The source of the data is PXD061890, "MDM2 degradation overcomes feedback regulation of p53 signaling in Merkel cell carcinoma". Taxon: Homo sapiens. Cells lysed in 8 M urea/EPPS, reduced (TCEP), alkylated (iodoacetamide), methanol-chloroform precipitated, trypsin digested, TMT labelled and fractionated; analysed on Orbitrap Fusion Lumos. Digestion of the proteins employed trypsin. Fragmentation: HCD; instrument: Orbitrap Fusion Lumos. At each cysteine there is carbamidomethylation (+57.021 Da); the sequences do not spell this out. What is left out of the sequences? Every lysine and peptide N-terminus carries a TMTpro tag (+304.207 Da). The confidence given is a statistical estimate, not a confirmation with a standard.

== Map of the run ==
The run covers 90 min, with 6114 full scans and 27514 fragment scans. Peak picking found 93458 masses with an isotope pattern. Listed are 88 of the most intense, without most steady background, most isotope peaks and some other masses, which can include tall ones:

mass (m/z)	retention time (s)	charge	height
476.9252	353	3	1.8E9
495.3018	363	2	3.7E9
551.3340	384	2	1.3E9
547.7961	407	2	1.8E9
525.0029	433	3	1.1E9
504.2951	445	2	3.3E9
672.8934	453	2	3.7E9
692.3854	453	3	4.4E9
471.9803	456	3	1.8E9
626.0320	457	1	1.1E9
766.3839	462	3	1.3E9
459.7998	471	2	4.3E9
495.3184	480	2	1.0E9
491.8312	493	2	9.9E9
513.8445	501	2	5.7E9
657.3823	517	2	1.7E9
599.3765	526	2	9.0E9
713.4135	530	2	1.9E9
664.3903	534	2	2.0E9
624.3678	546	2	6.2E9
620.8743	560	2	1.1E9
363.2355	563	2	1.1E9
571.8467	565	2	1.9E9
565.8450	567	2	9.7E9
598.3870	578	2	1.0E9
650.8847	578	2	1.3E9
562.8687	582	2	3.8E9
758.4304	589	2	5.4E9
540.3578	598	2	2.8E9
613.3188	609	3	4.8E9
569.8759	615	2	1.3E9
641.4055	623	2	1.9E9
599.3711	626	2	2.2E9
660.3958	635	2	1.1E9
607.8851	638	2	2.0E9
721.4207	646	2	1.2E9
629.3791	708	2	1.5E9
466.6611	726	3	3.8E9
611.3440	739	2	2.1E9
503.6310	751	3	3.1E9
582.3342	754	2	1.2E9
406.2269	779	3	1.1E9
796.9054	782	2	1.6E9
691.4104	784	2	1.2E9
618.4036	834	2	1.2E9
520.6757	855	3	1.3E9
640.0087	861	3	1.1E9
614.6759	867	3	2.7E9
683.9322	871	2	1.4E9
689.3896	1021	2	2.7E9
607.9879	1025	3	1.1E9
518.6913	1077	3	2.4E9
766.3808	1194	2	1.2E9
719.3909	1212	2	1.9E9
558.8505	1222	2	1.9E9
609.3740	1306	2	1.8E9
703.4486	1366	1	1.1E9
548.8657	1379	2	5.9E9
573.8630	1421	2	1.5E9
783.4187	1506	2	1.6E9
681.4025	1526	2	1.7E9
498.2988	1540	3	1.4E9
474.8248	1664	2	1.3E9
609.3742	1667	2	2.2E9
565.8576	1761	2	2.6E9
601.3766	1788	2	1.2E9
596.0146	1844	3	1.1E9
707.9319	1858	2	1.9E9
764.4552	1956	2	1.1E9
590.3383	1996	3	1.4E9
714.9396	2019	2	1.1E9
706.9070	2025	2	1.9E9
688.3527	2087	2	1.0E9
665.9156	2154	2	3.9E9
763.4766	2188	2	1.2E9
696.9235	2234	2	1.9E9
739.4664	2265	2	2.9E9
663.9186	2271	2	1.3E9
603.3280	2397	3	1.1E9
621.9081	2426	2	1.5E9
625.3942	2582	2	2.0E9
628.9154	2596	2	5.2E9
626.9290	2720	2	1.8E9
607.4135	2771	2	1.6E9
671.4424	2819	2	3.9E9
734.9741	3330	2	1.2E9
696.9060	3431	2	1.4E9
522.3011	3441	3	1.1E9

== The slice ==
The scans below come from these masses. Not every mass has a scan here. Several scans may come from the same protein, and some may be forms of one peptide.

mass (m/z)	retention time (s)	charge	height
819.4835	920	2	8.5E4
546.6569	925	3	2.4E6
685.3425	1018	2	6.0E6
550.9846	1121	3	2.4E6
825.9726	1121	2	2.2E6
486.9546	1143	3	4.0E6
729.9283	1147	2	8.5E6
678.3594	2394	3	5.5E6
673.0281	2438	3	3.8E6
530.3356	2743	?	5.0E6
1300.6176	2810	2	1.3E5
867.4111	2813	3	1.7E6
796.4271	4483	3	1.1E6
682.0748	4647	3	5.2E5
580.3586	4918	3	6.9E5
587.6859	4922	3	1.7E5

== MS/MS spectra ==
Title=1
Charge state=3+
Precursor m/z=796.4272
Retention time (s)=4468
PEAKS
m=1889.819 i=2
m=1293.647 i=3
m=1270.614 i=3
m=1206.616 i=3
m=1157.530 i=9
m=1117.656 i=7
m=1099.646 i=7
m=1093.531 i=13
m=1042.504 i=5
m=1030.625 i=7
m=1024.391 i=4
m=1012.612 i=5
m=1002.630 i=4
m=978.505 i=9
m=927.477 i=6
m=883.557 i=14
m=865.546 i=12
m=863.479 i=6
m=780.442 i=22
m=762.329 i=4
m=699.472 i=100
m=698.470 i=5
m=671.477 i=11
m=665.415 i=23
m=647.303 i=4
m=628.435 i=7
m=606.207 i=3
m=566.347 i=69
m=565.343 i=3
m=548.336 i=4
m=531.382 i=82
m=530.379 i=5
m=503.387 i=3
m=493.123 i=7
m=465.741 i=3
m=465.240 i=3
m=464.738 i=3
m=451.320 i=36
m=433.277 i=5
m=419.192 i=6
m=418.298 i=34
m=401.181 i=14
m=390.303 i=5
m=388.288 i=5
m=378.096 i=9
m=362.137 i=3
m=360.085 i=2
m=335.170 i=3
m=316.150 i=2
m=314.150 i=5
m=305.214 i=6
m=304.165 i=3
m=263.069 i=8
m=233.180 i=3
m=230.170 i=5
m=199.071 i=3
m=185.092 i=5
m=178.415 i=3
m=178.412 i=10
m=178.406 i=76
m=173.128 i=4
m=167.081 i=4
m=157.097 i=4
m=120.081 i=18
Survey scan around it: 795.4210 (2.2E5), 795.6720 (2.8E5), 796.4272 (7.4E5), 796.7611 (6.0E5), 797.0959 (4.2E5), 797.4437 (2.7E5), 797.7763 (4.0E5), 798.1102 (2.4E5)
Peak identities:
m/z 451.320: y1
m/z 566.347: y2
m/z 665.415: y3
m/z 780.442: y4
m/z 927.477: y5
m/z 1042.504: y6
m/z 1157.530: y7
m/z 1270.614: y8
m/z 418.298: b1
m/z 531.382: b2
m/z 628.435: b3
m/z 699.472: b4
m/z 883.557: b6
m/z 1030.625: b7
m/z 1117.656: b8
m/z 548.336: y2-H2O
m/z 863.479: y5-CH4SO
m/z 978.505: y6-CH4SO
m/z 1093.531: y7-CH4SO
m/z 1206.616: y8-CH4SO
m/z 1293.647: y9-CH4SO
m/z 865.546: b6-H2O
m/z 1012.612: b7-H2O
m/z 1099.646: b8-H2O
m/z 390.303: a1
m/z 503.387: a2
m/z 671.477: a4
m/z 1002.630: a7
m/z 157.097: internal PS-CO
m/z 167.081: internal PS-H2O
m/z 185.092: internal PS
m/z 263.069: internal DM(ox)
m/z 316.150: internal SLD
m/z 362.137: internal M(ox)DV
m/z 378.096: internal DDM(ox)
m/z 419.192: internal PSFS
m/z 493.123: internal DDM(ox)D
m/z 647.303: internal PSFSLD
m/z 120.081: imm. F
m/z 305.214: cleaved tag
Likeliest peptide: LLPAPSFSLDDM(ox)DVDK
Confidence: confident
Protein: Rho guanine nucleotide exchange factor 16 (ARHGEF16, Q5VV41)

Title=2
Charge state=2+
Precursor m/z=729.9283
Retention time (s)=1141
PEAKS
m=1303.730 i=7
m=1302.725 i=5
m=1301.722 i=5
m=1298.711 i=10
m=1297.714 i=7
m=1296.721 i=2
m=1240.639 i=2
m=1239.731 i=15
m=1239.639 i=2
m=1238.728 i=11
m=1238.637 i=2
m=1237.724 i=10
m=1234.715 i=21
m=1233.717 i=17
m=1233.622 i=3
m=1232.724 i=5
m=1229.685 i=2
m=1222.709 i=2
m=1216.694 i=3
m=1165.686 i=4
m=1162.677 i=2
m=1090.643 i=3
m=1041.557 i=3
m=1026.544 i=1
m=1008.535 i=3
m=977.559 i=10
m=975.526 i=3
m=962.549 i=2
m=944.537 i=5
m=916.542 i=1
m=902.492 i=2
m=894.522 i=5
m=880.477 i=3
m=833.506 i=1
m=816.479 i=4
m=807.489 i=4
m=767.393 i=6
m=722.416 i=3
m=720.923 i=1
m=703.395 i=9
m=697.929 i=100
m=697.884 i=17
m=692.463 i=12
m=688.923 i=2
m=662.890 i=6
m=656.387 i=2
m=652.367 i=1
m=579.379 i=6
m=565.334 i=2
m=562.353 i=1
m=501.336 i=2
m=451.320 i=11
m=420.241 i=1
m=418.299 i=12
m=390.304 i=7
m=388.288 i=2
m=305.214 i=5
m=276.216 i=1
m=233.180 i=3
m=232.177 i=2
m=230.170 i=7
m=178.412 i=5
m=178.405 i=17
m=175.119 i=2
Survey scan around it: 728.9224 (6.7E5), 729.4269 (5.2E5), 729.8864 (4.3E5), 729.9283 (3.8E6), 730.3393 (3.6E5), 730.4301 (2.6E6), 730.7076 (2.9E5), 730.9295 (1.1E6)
Peak identities:
m/z 451.320: y1
m/z 579.379: y2
m/z 692.463: y3
m/z 807.489: y4
m/z 894.522: y5
m/z 1041.557: y6
m/z 418.299: b1
m/z 565.334: b2
m/z 652.367: b3
m/z 767.393: b4
m/z 880.477: b5
m/z 1008.535: b6
m/z 562.353: y2-NH3
m/z 977.559: y6-CH4SO
m/z 501.336: b2-CH4SO
m/z 703.395: b4-CH4SO
m/z 816.479: b5-CH4SO
m/z 944.537: b6-CH4SO
m/z 390.304: a1
m/z 697.929: precursor-CH4SO++
m/z 720.923: precursor-H2O++
m/z 305.214: cleaved tag
Likeliest peptide: LM(ox)SDLQK
Confidence: confident
Protein: Pumilio homolog 3 (PUM3, Q15397)

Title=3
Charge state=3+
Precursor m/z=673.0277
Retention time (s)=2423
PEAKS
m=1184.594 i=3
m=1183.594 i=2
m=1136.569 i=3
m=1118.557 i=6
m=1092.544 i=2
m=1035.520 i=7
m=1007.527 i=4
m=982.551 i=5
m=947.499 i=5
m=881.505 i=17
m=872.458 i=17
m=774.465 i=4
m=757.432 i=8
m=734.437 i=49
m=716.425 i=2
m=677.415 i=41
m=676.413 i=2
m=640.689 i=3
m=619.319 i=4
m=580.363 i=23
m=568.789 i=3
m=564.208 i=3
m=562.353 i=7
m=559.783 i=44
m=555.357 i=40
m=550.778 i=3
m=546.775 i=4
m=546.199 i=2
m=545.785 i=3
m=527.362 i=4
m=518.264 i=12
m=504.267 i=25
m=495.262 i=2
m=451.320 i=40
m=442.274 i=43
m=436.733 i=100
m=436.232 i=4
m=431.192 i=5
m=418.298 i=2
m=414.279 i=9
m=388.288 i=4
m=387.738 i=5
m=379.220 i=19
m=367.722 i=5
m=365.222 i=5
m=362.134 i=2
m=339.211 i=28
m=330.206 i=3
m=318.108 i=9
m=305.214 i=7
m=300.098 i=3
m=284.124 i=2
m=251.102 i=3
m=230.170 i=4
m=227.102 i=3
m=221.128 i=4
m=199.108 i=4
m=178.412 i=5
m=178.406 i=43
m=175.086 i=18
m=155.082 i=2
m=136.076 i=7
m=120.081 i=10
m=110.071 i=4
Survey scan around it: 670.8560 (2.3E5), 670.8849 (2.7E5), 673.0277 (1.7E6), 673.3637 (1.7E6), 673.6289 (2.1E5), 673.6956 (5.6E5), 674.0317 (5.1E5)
Peak identities:
m/z 451.320: y1
m/z 580.363: y2
m/z 677.415: y3
m/z 339.211: y3++
m/z 734.437: y4
m/z 367.722: y4++
m/z 881.505: y5
m/z 982.551: y6
m/z 442.274: b1
m/z 555.357: b2
m/z 757.432: b3
m/z 379.220: b3++
m/z 872.458: b4
m/z 436.733: b4++
m/z 1035.520: b5
m/z 518.264: b5++
m/z 1136.569: b6
m/z 568.789: b6++
m/z 562.353: y2-H2O
m/z 330.206: y3-H2O++
m/z 716.425: y4-H2O
m/z 1118.557: b6-H2O
m/z 559.783: b6-H2O++
m/z 414.279: a1
m/z 527.362: a2
m/z 1007.527: a5
m/z 155.082: internal GP
m/z 199.108: internal PE-CO
m/z 227.102: internal PE
m/z 284.124: internal GPE
m/z 318.108: internal W(ox)D
m/z 431.192: internal LW(ox)D
m/z 110.071: imm. H
m/z 120.081: imm. F
m/z 136.076: imm. Y
m/z 305.214: cleaved tag
Likeliest peptide: HLW(ox)DYTFGPEK
Confidence: probable
Protein: Actin-related protein 2 (ACTR2, P61160)

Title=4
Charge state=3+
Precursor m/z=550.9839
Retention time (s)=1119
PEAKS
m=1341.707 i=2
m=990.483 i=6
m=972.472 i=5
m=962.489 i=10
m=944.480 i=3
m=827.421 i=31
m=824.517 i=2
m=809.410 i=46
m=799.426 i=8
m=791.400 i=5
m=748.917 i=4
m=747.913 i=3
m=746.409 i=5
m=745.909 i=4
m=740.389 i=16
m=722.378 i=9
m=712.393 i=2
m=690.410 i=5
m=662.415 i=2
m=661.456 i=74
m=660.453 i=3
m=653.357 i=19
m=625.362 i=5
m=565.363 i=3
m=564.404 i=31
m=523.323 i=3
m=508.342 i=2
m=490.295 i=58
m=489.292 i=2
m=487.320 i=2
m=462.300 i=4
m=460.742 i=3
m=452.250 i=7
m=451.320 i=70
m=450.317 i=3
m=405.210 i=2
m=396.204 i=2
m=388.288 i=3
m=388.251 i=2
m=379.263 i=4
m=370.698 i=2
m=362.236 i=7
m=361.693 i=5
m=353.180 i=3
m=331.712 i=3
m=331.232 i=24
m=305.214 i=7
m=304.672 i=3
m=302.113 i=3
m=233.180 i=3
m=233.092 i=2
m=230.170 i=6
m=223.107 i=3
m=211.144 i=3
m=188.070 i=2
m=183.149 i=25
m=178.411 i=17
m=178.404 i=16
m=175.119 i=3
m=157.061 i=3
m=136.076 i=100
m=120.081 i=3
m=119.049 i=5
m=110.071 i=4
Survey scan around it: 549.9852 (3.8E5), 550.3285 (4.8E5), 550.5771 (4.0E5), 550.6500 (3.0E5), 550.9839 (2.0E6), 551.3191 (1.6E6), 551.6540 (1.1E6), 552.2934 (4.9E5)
Peak identities:
m/z 451.320: y1
m/z 564.404: y2
m/z 661.456: y3
m/z 331.232: y3++
m/z 824.517: y4
m/z 362.236: b1
m/z 490.295: b2
m/z 653.357: b3
m/z 740.389: b4
m/z 827.421: b5
m/z 990.483: b6
m/z 722.378: b4-H2O
m/z 809.410: b5-H2O
m/z 972.472: b6-H2O
m/z 462.300: a2
m/z 625.362: a3
m/z 712.393: a4
m/z 799.426: a5
m/z 962.489: a6
m/z 183.149: internal PI-CO
m/z 211.144: internal PI
m/z 136.076: imm. Y
m/z 305.214: cleaved tag
Likeliest peptide: GQYSSYPIK
Confidence: confident
Protein: Protein transport protein Sec61 subunit alpha isoform 2 (SEC61A2, Q9H9S3)

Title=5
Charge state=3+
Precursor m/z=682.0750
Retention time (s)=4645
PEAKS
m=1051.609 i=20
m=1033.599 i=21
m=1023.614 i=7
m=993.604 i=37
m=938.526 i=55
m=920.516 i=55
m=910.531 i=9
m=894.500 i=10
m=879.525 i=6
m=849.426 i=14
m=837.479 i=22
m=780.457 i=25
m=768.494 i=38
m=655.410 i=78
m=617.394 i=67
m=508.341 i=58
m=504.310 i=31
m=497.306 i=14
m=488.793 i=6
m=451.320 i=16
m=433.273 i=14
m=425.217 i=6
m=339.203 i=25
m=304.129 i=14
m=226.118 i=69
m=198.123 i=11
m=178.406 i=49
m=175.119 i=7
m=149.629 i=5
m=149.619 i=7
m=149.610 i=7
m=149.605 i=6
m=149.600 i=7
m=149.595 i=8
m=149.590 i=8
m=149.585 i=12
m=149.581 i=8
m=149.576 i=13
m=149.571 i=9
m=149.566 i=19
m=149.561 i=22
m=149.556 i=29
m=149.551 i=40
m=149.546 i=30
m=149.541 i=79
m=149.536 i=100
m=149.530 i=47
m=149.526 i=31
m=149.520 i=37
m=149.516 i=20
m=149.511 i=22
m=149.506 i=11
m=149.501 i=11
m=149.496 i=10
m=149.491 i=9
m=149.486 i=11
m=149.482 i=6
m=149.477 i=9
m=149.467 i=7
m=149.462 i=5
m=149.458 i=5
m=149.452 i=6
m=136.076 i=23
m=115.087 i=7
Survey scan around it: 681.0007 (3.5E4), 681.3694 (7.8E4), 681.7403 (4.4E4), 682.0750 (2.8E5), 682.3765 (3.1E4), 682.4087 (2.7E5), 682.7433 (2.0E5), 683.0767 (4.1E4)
Peak identities:
m/z 451.320: y1
m/z 508.341: y2
m/z 655.410: y3
m/z 768.494: y4
m/z 993.604: y6
m/z 497.306: y6++
m/z 433.273: b1
m/z 504.310: b2
m/z 617.394: b3
m/z 780.457: b4
m/z 837.479: b5
m/z 938.526: b6
m/z 1051.609: b7
m/z 879.525: y5-NH3
m/z 488.793: y6-NH3++
m/z 920.516: b6-H2O
m/z 1033.599: b7-H2O
m/z 910.531: a6
m/z 1023.614: a7
m/z 339.203: internal IPQ
m/z 136.076: imm. Y
Likeliest peptide: QALYGTIPQIFGK
Confidence: confident
Protein: Vacuolar protein sorting-associated protein 33A (VPS33A, Q96AX1)

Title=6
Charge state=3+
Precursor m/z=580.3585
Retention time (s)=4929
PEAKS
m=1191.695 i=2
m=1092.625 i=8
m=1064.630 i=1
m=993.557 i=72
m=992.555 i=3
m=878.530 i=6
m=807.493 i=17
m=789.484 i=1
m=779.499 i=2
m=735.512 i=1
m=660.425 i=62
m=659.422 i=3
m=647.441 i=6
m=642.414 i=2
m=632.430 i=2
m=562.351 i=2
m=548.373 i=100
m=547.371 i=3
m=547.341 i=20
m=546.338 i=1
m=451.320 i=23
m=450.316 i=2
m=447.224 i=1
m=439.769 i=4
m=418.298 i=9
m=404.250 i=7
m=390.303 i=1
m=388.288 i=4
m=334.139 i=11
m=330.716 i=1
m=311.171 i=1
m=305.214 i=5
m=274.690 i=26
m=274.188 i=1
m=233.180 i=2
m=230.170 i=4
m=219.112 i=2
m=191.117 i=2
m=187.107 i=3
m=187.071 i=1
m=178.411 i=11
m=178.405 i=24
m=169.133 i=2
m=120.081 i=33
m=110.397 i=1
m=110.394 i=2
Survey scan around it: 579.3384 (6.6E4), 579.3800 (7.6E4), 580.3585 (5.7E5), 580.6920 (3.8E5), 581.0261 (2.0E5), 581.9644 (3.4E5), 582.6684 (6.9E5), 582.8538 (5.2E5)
Peak identities:
m/z 451.320: y1
m/z 548.373: y2
m/z 274.690: y2++
m/z 647.441: y3
m/z 418.298: b1
m/z 547.341: b2
m/z 660.425: b3
m/z 807.493: b4
m/z 878.530: b5
m/z 993.557: b6
m/z 1092.625: b7
m/z 1191.695: b8
m/z 642.414: b3-H2O
m/z 789.484: b4-H2O
m/z 390.303: a1
m/z 632.430: a3
m/z 779.499: a4
m/z 1064.630: a7
m/z 187.071: internal AD
m/z 191.117: internal FA-CO
m/z 219.112: internal FA
m/z 334.139: internal FAD
m/z 447.224: internal LFAD
m/z 120.081: imm. F
m/z 305.214: cleaved tag
Likeliest peptide: IELFADVVPK
Confidence: confident
Protein: Peptidyl-prolyl cis-trans isomerase H (PPIH, O43447)

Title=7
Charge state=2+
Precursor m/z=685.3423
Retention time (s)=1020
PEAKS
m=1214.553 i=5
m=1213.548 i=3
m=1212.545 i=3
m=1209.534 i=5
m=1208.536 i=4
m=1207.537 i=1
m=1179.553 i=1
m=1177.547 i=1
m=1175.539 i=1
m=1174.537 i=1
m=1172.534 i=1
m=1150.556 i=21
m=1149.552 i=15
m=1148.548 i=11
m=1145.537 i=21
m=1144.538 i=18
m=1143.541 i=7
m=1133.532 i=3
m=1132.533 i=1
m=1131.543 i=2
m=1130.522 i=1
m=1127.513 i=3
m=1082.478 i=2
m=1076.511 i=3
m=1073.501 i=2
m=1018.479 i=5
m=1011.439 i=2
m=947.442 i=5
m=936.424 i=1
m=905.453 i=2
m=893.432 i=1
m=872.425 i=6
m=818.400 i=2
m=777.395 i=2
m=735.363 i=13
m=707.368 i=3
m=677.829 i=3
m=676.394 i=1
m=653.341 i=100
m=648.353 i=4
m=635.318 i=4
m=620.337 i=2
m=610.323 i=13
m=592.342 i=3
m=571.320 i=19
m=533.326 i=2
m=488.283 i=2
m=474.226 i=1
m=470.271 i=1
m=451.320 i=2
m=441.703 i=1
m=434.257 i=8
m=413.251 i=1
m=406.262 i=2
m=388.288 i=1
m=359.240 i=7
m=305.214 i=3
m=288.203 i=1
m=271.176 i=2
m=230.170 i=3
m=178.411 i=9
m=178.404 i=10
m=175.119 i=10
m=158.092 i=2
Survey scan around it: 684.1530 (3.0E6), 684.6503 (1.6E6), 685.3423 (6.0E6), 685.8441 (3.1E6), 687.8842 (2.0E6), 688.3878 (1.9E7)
Peak identities:
m/z 175.119: y1
m/z 288.203: y2
m/z 359.240: y3
m/z 488.283: y4
m/z 635.318: y5
m/z 936.424: y7
m/z 434.257: b1
m/z 620.337: b2
m/z 735.363: b3
m/z 1011.439: b5
m/z 1082.478: b6
m/z 158.092: y1-NH3
m/z 271.176: y2-NH3
m/z 470.271: y4-H2O
m/z 571.320: y5-CH4SO
m/z 872.425: y7-CH4SO
m/z 818.400: b4-CH4SO
m/z 947.442: b5-CH4SO
m/z 1018.479: b6-CH4SO
m/z 1177.547: b7-H2O
m/z 406.262: a1
m/z 592.342: a2
m/z 707.368: a3
m/z 653.341: precursor-CH4SO++
m/z 305.214: cleaved tag
Likeliest peptide: EWDM(ox)EALR
Confidence: confident
Protein: Cytoskeleton-associated protein 4 (CKAP4, Q07065)

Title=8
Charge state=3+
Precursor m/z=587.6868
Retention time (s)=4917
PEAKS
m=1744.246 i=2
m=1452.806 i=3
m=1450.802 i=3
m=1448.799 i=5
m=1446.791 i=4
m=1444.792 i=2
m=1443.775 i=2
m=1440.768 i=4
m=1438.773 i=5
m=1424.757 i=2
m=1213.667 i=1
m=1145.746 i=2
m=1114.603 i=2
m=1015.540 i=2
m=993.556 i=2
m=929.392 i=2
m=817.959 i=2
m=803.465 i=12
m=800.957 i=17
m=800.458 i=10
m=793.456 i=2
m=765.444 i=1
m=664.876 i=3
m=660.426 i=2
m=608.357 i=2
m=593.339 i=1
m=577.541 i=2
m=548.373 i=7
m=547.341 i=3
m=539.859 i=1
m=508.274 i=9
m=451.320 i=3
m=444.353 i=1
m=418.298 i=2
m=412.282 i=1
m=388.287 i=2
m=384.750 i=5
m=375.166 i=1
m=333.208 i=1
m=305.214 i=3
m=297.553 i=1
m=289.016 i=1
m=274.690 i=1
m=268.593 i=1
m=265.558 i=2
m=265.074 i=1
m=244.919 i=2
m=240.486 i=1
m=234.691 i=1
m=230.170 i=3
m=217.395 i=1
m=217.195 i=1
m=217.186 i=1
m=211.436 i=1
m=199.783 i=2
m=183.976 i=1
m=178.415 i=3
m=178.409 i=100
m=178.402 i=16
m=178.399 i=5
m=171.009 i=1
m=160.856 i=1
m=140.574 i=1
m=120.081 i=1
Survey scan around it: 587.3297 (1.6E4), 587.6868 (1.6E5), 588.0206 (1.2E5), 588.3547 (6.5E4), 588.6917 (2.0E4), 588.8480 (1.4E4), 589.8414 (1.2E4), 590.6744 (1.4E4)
Peak identities:
m/z 451.320: y1
m/z 548.373: y2
m/z 274.690: y2++
m/z 418.298: b1
m/z 547.341: b2
m/z 660.426: b3
m/z 1015.540: b6
m/z 1114.603: b7
m/z 1213.667: b8
m/z 120.081: imm. F
m/z 305.214: cleaved tag
Likeliest peptide: IELFADVVPK and a sodium ion in place of a proton (+21.982 Da), position not fixed by the fragments
Confidence: possible
Protein: Peptidyl-prolyl cis-trans isomerase H (PPIH, O43447), if the peptide is right

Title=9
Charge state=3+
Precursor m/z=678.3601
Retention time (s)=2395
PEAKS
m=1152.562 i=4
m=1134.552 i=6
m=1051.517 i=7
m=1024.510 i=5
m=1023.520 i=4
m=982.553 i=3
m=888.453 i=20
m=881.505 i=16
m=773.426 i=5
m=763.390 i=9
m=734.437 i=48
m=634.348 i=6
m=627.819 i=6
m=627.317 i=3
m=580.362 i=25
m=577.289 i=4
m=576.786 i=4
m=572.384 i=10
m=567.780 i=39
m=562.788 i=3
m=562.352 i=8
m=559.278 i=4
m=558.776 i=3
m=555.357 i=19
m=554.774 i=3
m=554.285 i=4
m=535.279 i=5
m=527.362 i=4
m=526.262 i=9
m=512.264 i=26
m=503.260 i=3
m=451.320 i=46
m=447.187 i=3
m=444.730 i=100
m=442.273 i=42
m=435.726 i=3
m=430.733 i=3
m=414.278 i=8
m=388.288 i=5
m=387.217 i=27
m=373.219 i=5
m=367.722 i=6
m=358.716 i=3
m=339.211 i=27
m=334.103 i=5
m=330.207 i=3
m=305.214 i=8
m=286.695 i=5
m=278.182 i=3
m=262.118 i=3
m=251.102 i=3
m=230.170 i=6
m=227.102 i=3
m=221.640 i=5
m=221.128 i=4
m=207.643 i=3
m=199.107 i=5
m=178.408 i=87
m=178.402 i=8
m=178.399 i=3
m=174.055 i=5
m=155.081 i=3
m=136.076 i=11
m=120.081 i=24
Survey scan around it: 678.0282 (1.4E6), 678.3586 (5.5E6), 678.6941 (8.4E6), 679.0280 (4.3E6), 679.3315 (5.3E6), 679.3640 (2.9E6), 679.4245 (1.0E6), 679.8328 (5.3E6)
Relative to scan 3, the neutral mass is about 16.00 Da heavier. The peaks in common include scan 3's b2, y1, y2, y3++, y4, y4++, y5 and y6. Shifted by that mass, divided by the ion's charge: scan 3's b3 to 773.426, b3++ to 387.217, b4 to 888.453, b4++ to 444.730, b5 to 1051.517.
Peak identities:
m/z 451.320: y1
m/z 580.362: y2
m/z 339.211: y3++
m/z 734.437: y4
m/z 367.722: y4++
m/z 881.505: y5
m/z 982.553: y6
m/z 442.273: b1
m/z 221.640: b1++
m/z 555.357: b2
m/z 278.182: b2++
m/z 773.426: b3
m/z 387.217: b3++
m/z 888.453: b4
m/z 444.730: b4++
m/z 1051.517: b5
m/z 526.262: b5++
m/z 1152.562: b6
m/z 576.786: b6++
m/z 562.352: y2-H2O
m/z 330.207: y3-H2O++
m/z 358.716: y4-H2O++
m/z 435.726: b4-H2O++
m/z 1134.552: b6-H2O
m/z 567.780: b6-H2O++
m/z 414.278: a1
m/z 527.362: a2
m/z 1023.520: a5
m/z 155.081: internal GP
m/z 199.107: internal PE-CO
m/z 227.102: internal PE
m/z 334.103: internal W(diox)D
m/z 447.187: internal LW(diox)D
m/z 120.081: imm. F
m/z 136.076: imm. Y
m/z 305.214: cleaved tag
m/z 577.289: b6++ isotope
Likeliest peptide: HLW(diox)DYTFGPEK
Confidence: probable
Protein: Actin-related protein 2 (ACTR2, P61160)

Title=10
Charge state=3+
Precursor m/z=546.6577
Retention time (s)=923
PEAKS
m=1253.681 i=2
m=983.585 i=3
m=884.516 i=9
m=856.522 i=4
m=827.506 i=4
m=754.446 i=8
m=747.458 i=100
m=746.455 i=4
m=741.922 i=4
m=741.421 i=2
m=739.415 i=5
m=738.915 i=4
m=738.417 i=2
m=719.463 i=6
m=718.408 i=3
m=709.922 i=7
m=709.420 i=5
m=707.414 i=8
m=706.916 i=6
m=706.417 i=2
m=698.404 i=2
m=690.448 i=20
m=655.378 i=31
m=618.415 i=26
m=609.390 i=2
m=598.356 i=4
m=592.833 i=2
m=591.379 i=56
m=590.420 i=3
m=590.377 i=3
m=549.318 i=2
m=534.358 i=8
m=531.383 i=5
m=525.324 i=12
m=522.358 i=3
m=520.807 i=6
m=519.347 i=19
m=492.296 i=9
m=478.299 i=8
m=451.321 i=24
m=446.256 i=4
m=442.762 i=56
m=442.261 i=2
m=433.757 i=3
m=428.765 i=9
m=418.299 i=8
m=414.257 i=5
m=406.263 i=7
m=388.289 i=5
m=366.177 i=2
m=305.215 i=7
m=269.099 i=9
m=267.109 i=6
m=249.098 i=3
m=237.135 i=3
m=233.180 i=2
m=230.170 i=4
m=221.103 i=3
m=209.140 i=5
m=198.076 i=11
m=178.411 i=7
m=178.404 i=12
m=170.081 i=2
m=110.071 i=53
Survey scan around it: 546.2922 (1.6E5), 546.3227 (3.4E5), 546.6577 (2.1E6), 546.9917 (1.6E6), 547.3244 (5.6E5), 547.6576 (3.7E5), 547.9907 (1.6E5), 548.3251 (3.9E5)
Peak identities:
m/z 451.321: y1
m/z 598.356: y2
m/z 655.378: y3
m/z 754.446: y4
m/z 446.256: y5++
m/z 406.263: b1
m/z 519.347: b2
m/z 618.415: b3
m/z 747.458: b4
m/z 884.516: b5
m/z 442.762: b5++
m/z 983.585: b6
m/z 492.296: b6++
m/z 520.807: b7++
m/z 534.358: y2-CH4SO
m/z 591.379: y3-CH4SO
m/z 690.448: y4-CH4SO
m/z 827.506: y5-CH4SO
m/z 414.257: y5-CH4SO++
m/z 433.757: b5-H2O++
m/z 590.420: a3
m/z 719.463: a4
m/z 856.522: a5
m/z 525.324: precursor-CH4SO+++
m/z 209.140: internal HV-CO
m/z 237.135: internal HV
m/z 249.098: internal EH-H2O
m/z 267.109: internal EH
m/z 366.177: internal VEH
m/z 110.071: imm. H
m/z 305.215: cleaved tag
Likeliest peptide: TLVEHVGM(ox)K
Confidence: confident
Protein: Pumilio homolog 3 (PUM3, Q15397)

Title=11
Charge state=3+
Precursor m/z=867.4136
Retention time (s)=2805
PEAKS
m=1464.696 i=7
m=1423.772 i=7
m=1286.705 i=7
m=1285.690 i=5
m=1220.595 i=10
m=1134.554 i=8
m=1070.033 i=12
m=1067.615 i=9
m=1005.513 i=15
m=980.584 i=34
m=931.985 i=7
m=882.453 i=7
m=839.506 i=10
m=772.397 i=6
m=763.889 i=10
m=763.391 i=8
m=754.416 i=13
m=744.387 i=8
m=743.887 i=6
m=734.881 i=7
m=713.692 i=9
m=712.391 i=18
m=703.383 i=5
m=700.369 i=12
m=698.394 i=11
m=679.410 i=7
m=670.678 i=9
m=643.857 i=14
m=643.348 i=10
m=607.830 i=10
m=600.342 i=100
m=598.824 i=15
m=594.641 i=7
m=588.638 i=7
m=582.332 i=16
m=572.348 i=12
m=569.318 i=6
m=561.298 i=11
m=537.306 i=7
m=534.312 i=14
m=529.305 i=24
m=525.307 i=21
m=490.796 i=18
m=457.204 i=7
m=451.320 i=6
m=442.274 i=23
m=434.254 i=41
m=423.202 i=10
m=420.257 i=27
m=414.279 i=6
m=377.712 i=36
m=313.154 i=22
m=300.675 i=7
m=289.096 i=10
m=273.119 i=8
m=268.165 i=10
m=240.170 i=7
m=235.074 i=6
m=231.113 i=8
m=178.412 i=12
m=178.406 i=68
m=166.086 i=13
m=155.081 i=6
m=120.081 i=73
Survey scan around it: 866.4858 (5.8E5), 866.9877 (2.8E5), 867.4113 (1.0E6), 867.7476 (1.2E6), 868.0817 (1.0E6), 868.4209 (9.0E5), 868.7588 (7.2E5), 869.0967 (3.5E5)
Peak identities:
m/z 166.086: y1
m/z 313.154: y2
m/z 442.274: b1
m/z 529.305: b2
m/z 600.342: b3
m/z 300.675: b3++
m/z 754.416: b5
m/z 377.712: b5++
m/z 434.254: b6++
m/z 980.584: b7
m/z 490.796: b7++
m/z 1067.615: b8
m/z 534.312: b8++
m/z 607.830: b9++
m/z 1285.690: b10
m/z 643.348: b10++
m/z 700.369: b11++
m/z 743.887: b12++
m/z 772.397: b13++
m/z 423.202: y3-H2O
m/z 582.332: b3-H2O
m/z 525.307: b8-H2O++
m/z 598.824: b9-H2O++
m/z 734.881: b12-H2O++
m/z 763.391: b13-H2O++
m/z 763.889: b13-NH3++
m/z 414.279: a1
m/z 572.348: a3
m/z 155.081: internal PG
m/z 235.074: internal SM(ox)
m/z 268.165: internal PGL
m/z 273.119: internal ANS
m/z 289.096: internal CQ
m/z 457.204: internal PSTNG
m/z 120.081: imm. F
m/z 744.387: b12++ isotope
Likeliest peptide: HSAPGLLSM(ox)ANSGPSTNGCQFF
Confidence: confident
Protein: Peptidyl-prolyl cis-trans isomerase H (PPIH, O43447)

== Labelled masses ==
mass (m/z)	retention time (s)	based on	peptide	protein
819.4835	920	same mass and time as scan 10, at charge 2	TLVEHVGM(ox)K	PUM3
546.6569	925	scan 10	TLVEHVGM(ox)K	PUM3
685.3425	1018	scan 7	EWDM(ox)EALR	CKAP4
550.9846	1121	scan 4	GQYSSYPIK	SEC61A2
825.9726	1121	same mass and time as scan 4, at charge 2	GQYSSYPIK	SEC61A2
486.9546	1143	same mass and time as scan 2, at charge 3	LM(ox)SDLQK	PUM3
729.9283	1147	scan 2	LM(ox)SDLQK	PUM3
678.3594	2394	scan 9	HLW(diox)DYTFGPEK	ACTR2
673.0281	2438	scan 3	HLW(ox)DYTFGPEK	ACTR2
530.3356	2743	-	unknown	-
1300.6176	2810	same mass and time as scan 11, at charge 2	HSAPGLLSM(ox)ANSGPSTNGCQFF	PPIH
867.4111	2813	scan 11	HSAPGLLSM(ox)ANSGPSTNGCQFF	PPIH
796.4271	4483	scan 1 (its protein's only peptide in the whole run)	LLPAPSFSLDDM(ox)DVDK	ARHGEF16 (rests on one peptide)
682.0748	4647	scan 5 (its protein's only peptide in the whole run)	QALYGTIPQIFGK	VPS33A (rests on one peptide)
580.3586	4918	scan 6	IELFADVVPK	PPIH
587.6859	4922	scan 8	IELFADVVPK plus a sodium ion in place of a proton (+21.982 Da), site not determined (only a guess)	PPIH, if the peptide is right

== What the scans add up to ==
- Scans 2 and 10: 2 peptides of Pumilio homolog 3 (PUM3, Q15397). These scans cover residues 158-164 and 580-588 of its 648 residues.
- Scans 6 and 11: 2 peptides of Peptidyl-prolyl cis-trans isomerase H (PPIH, O43447). These scans cover residues 29-38 and 104-125 of its 177 residues. Scan 8 may belong here too.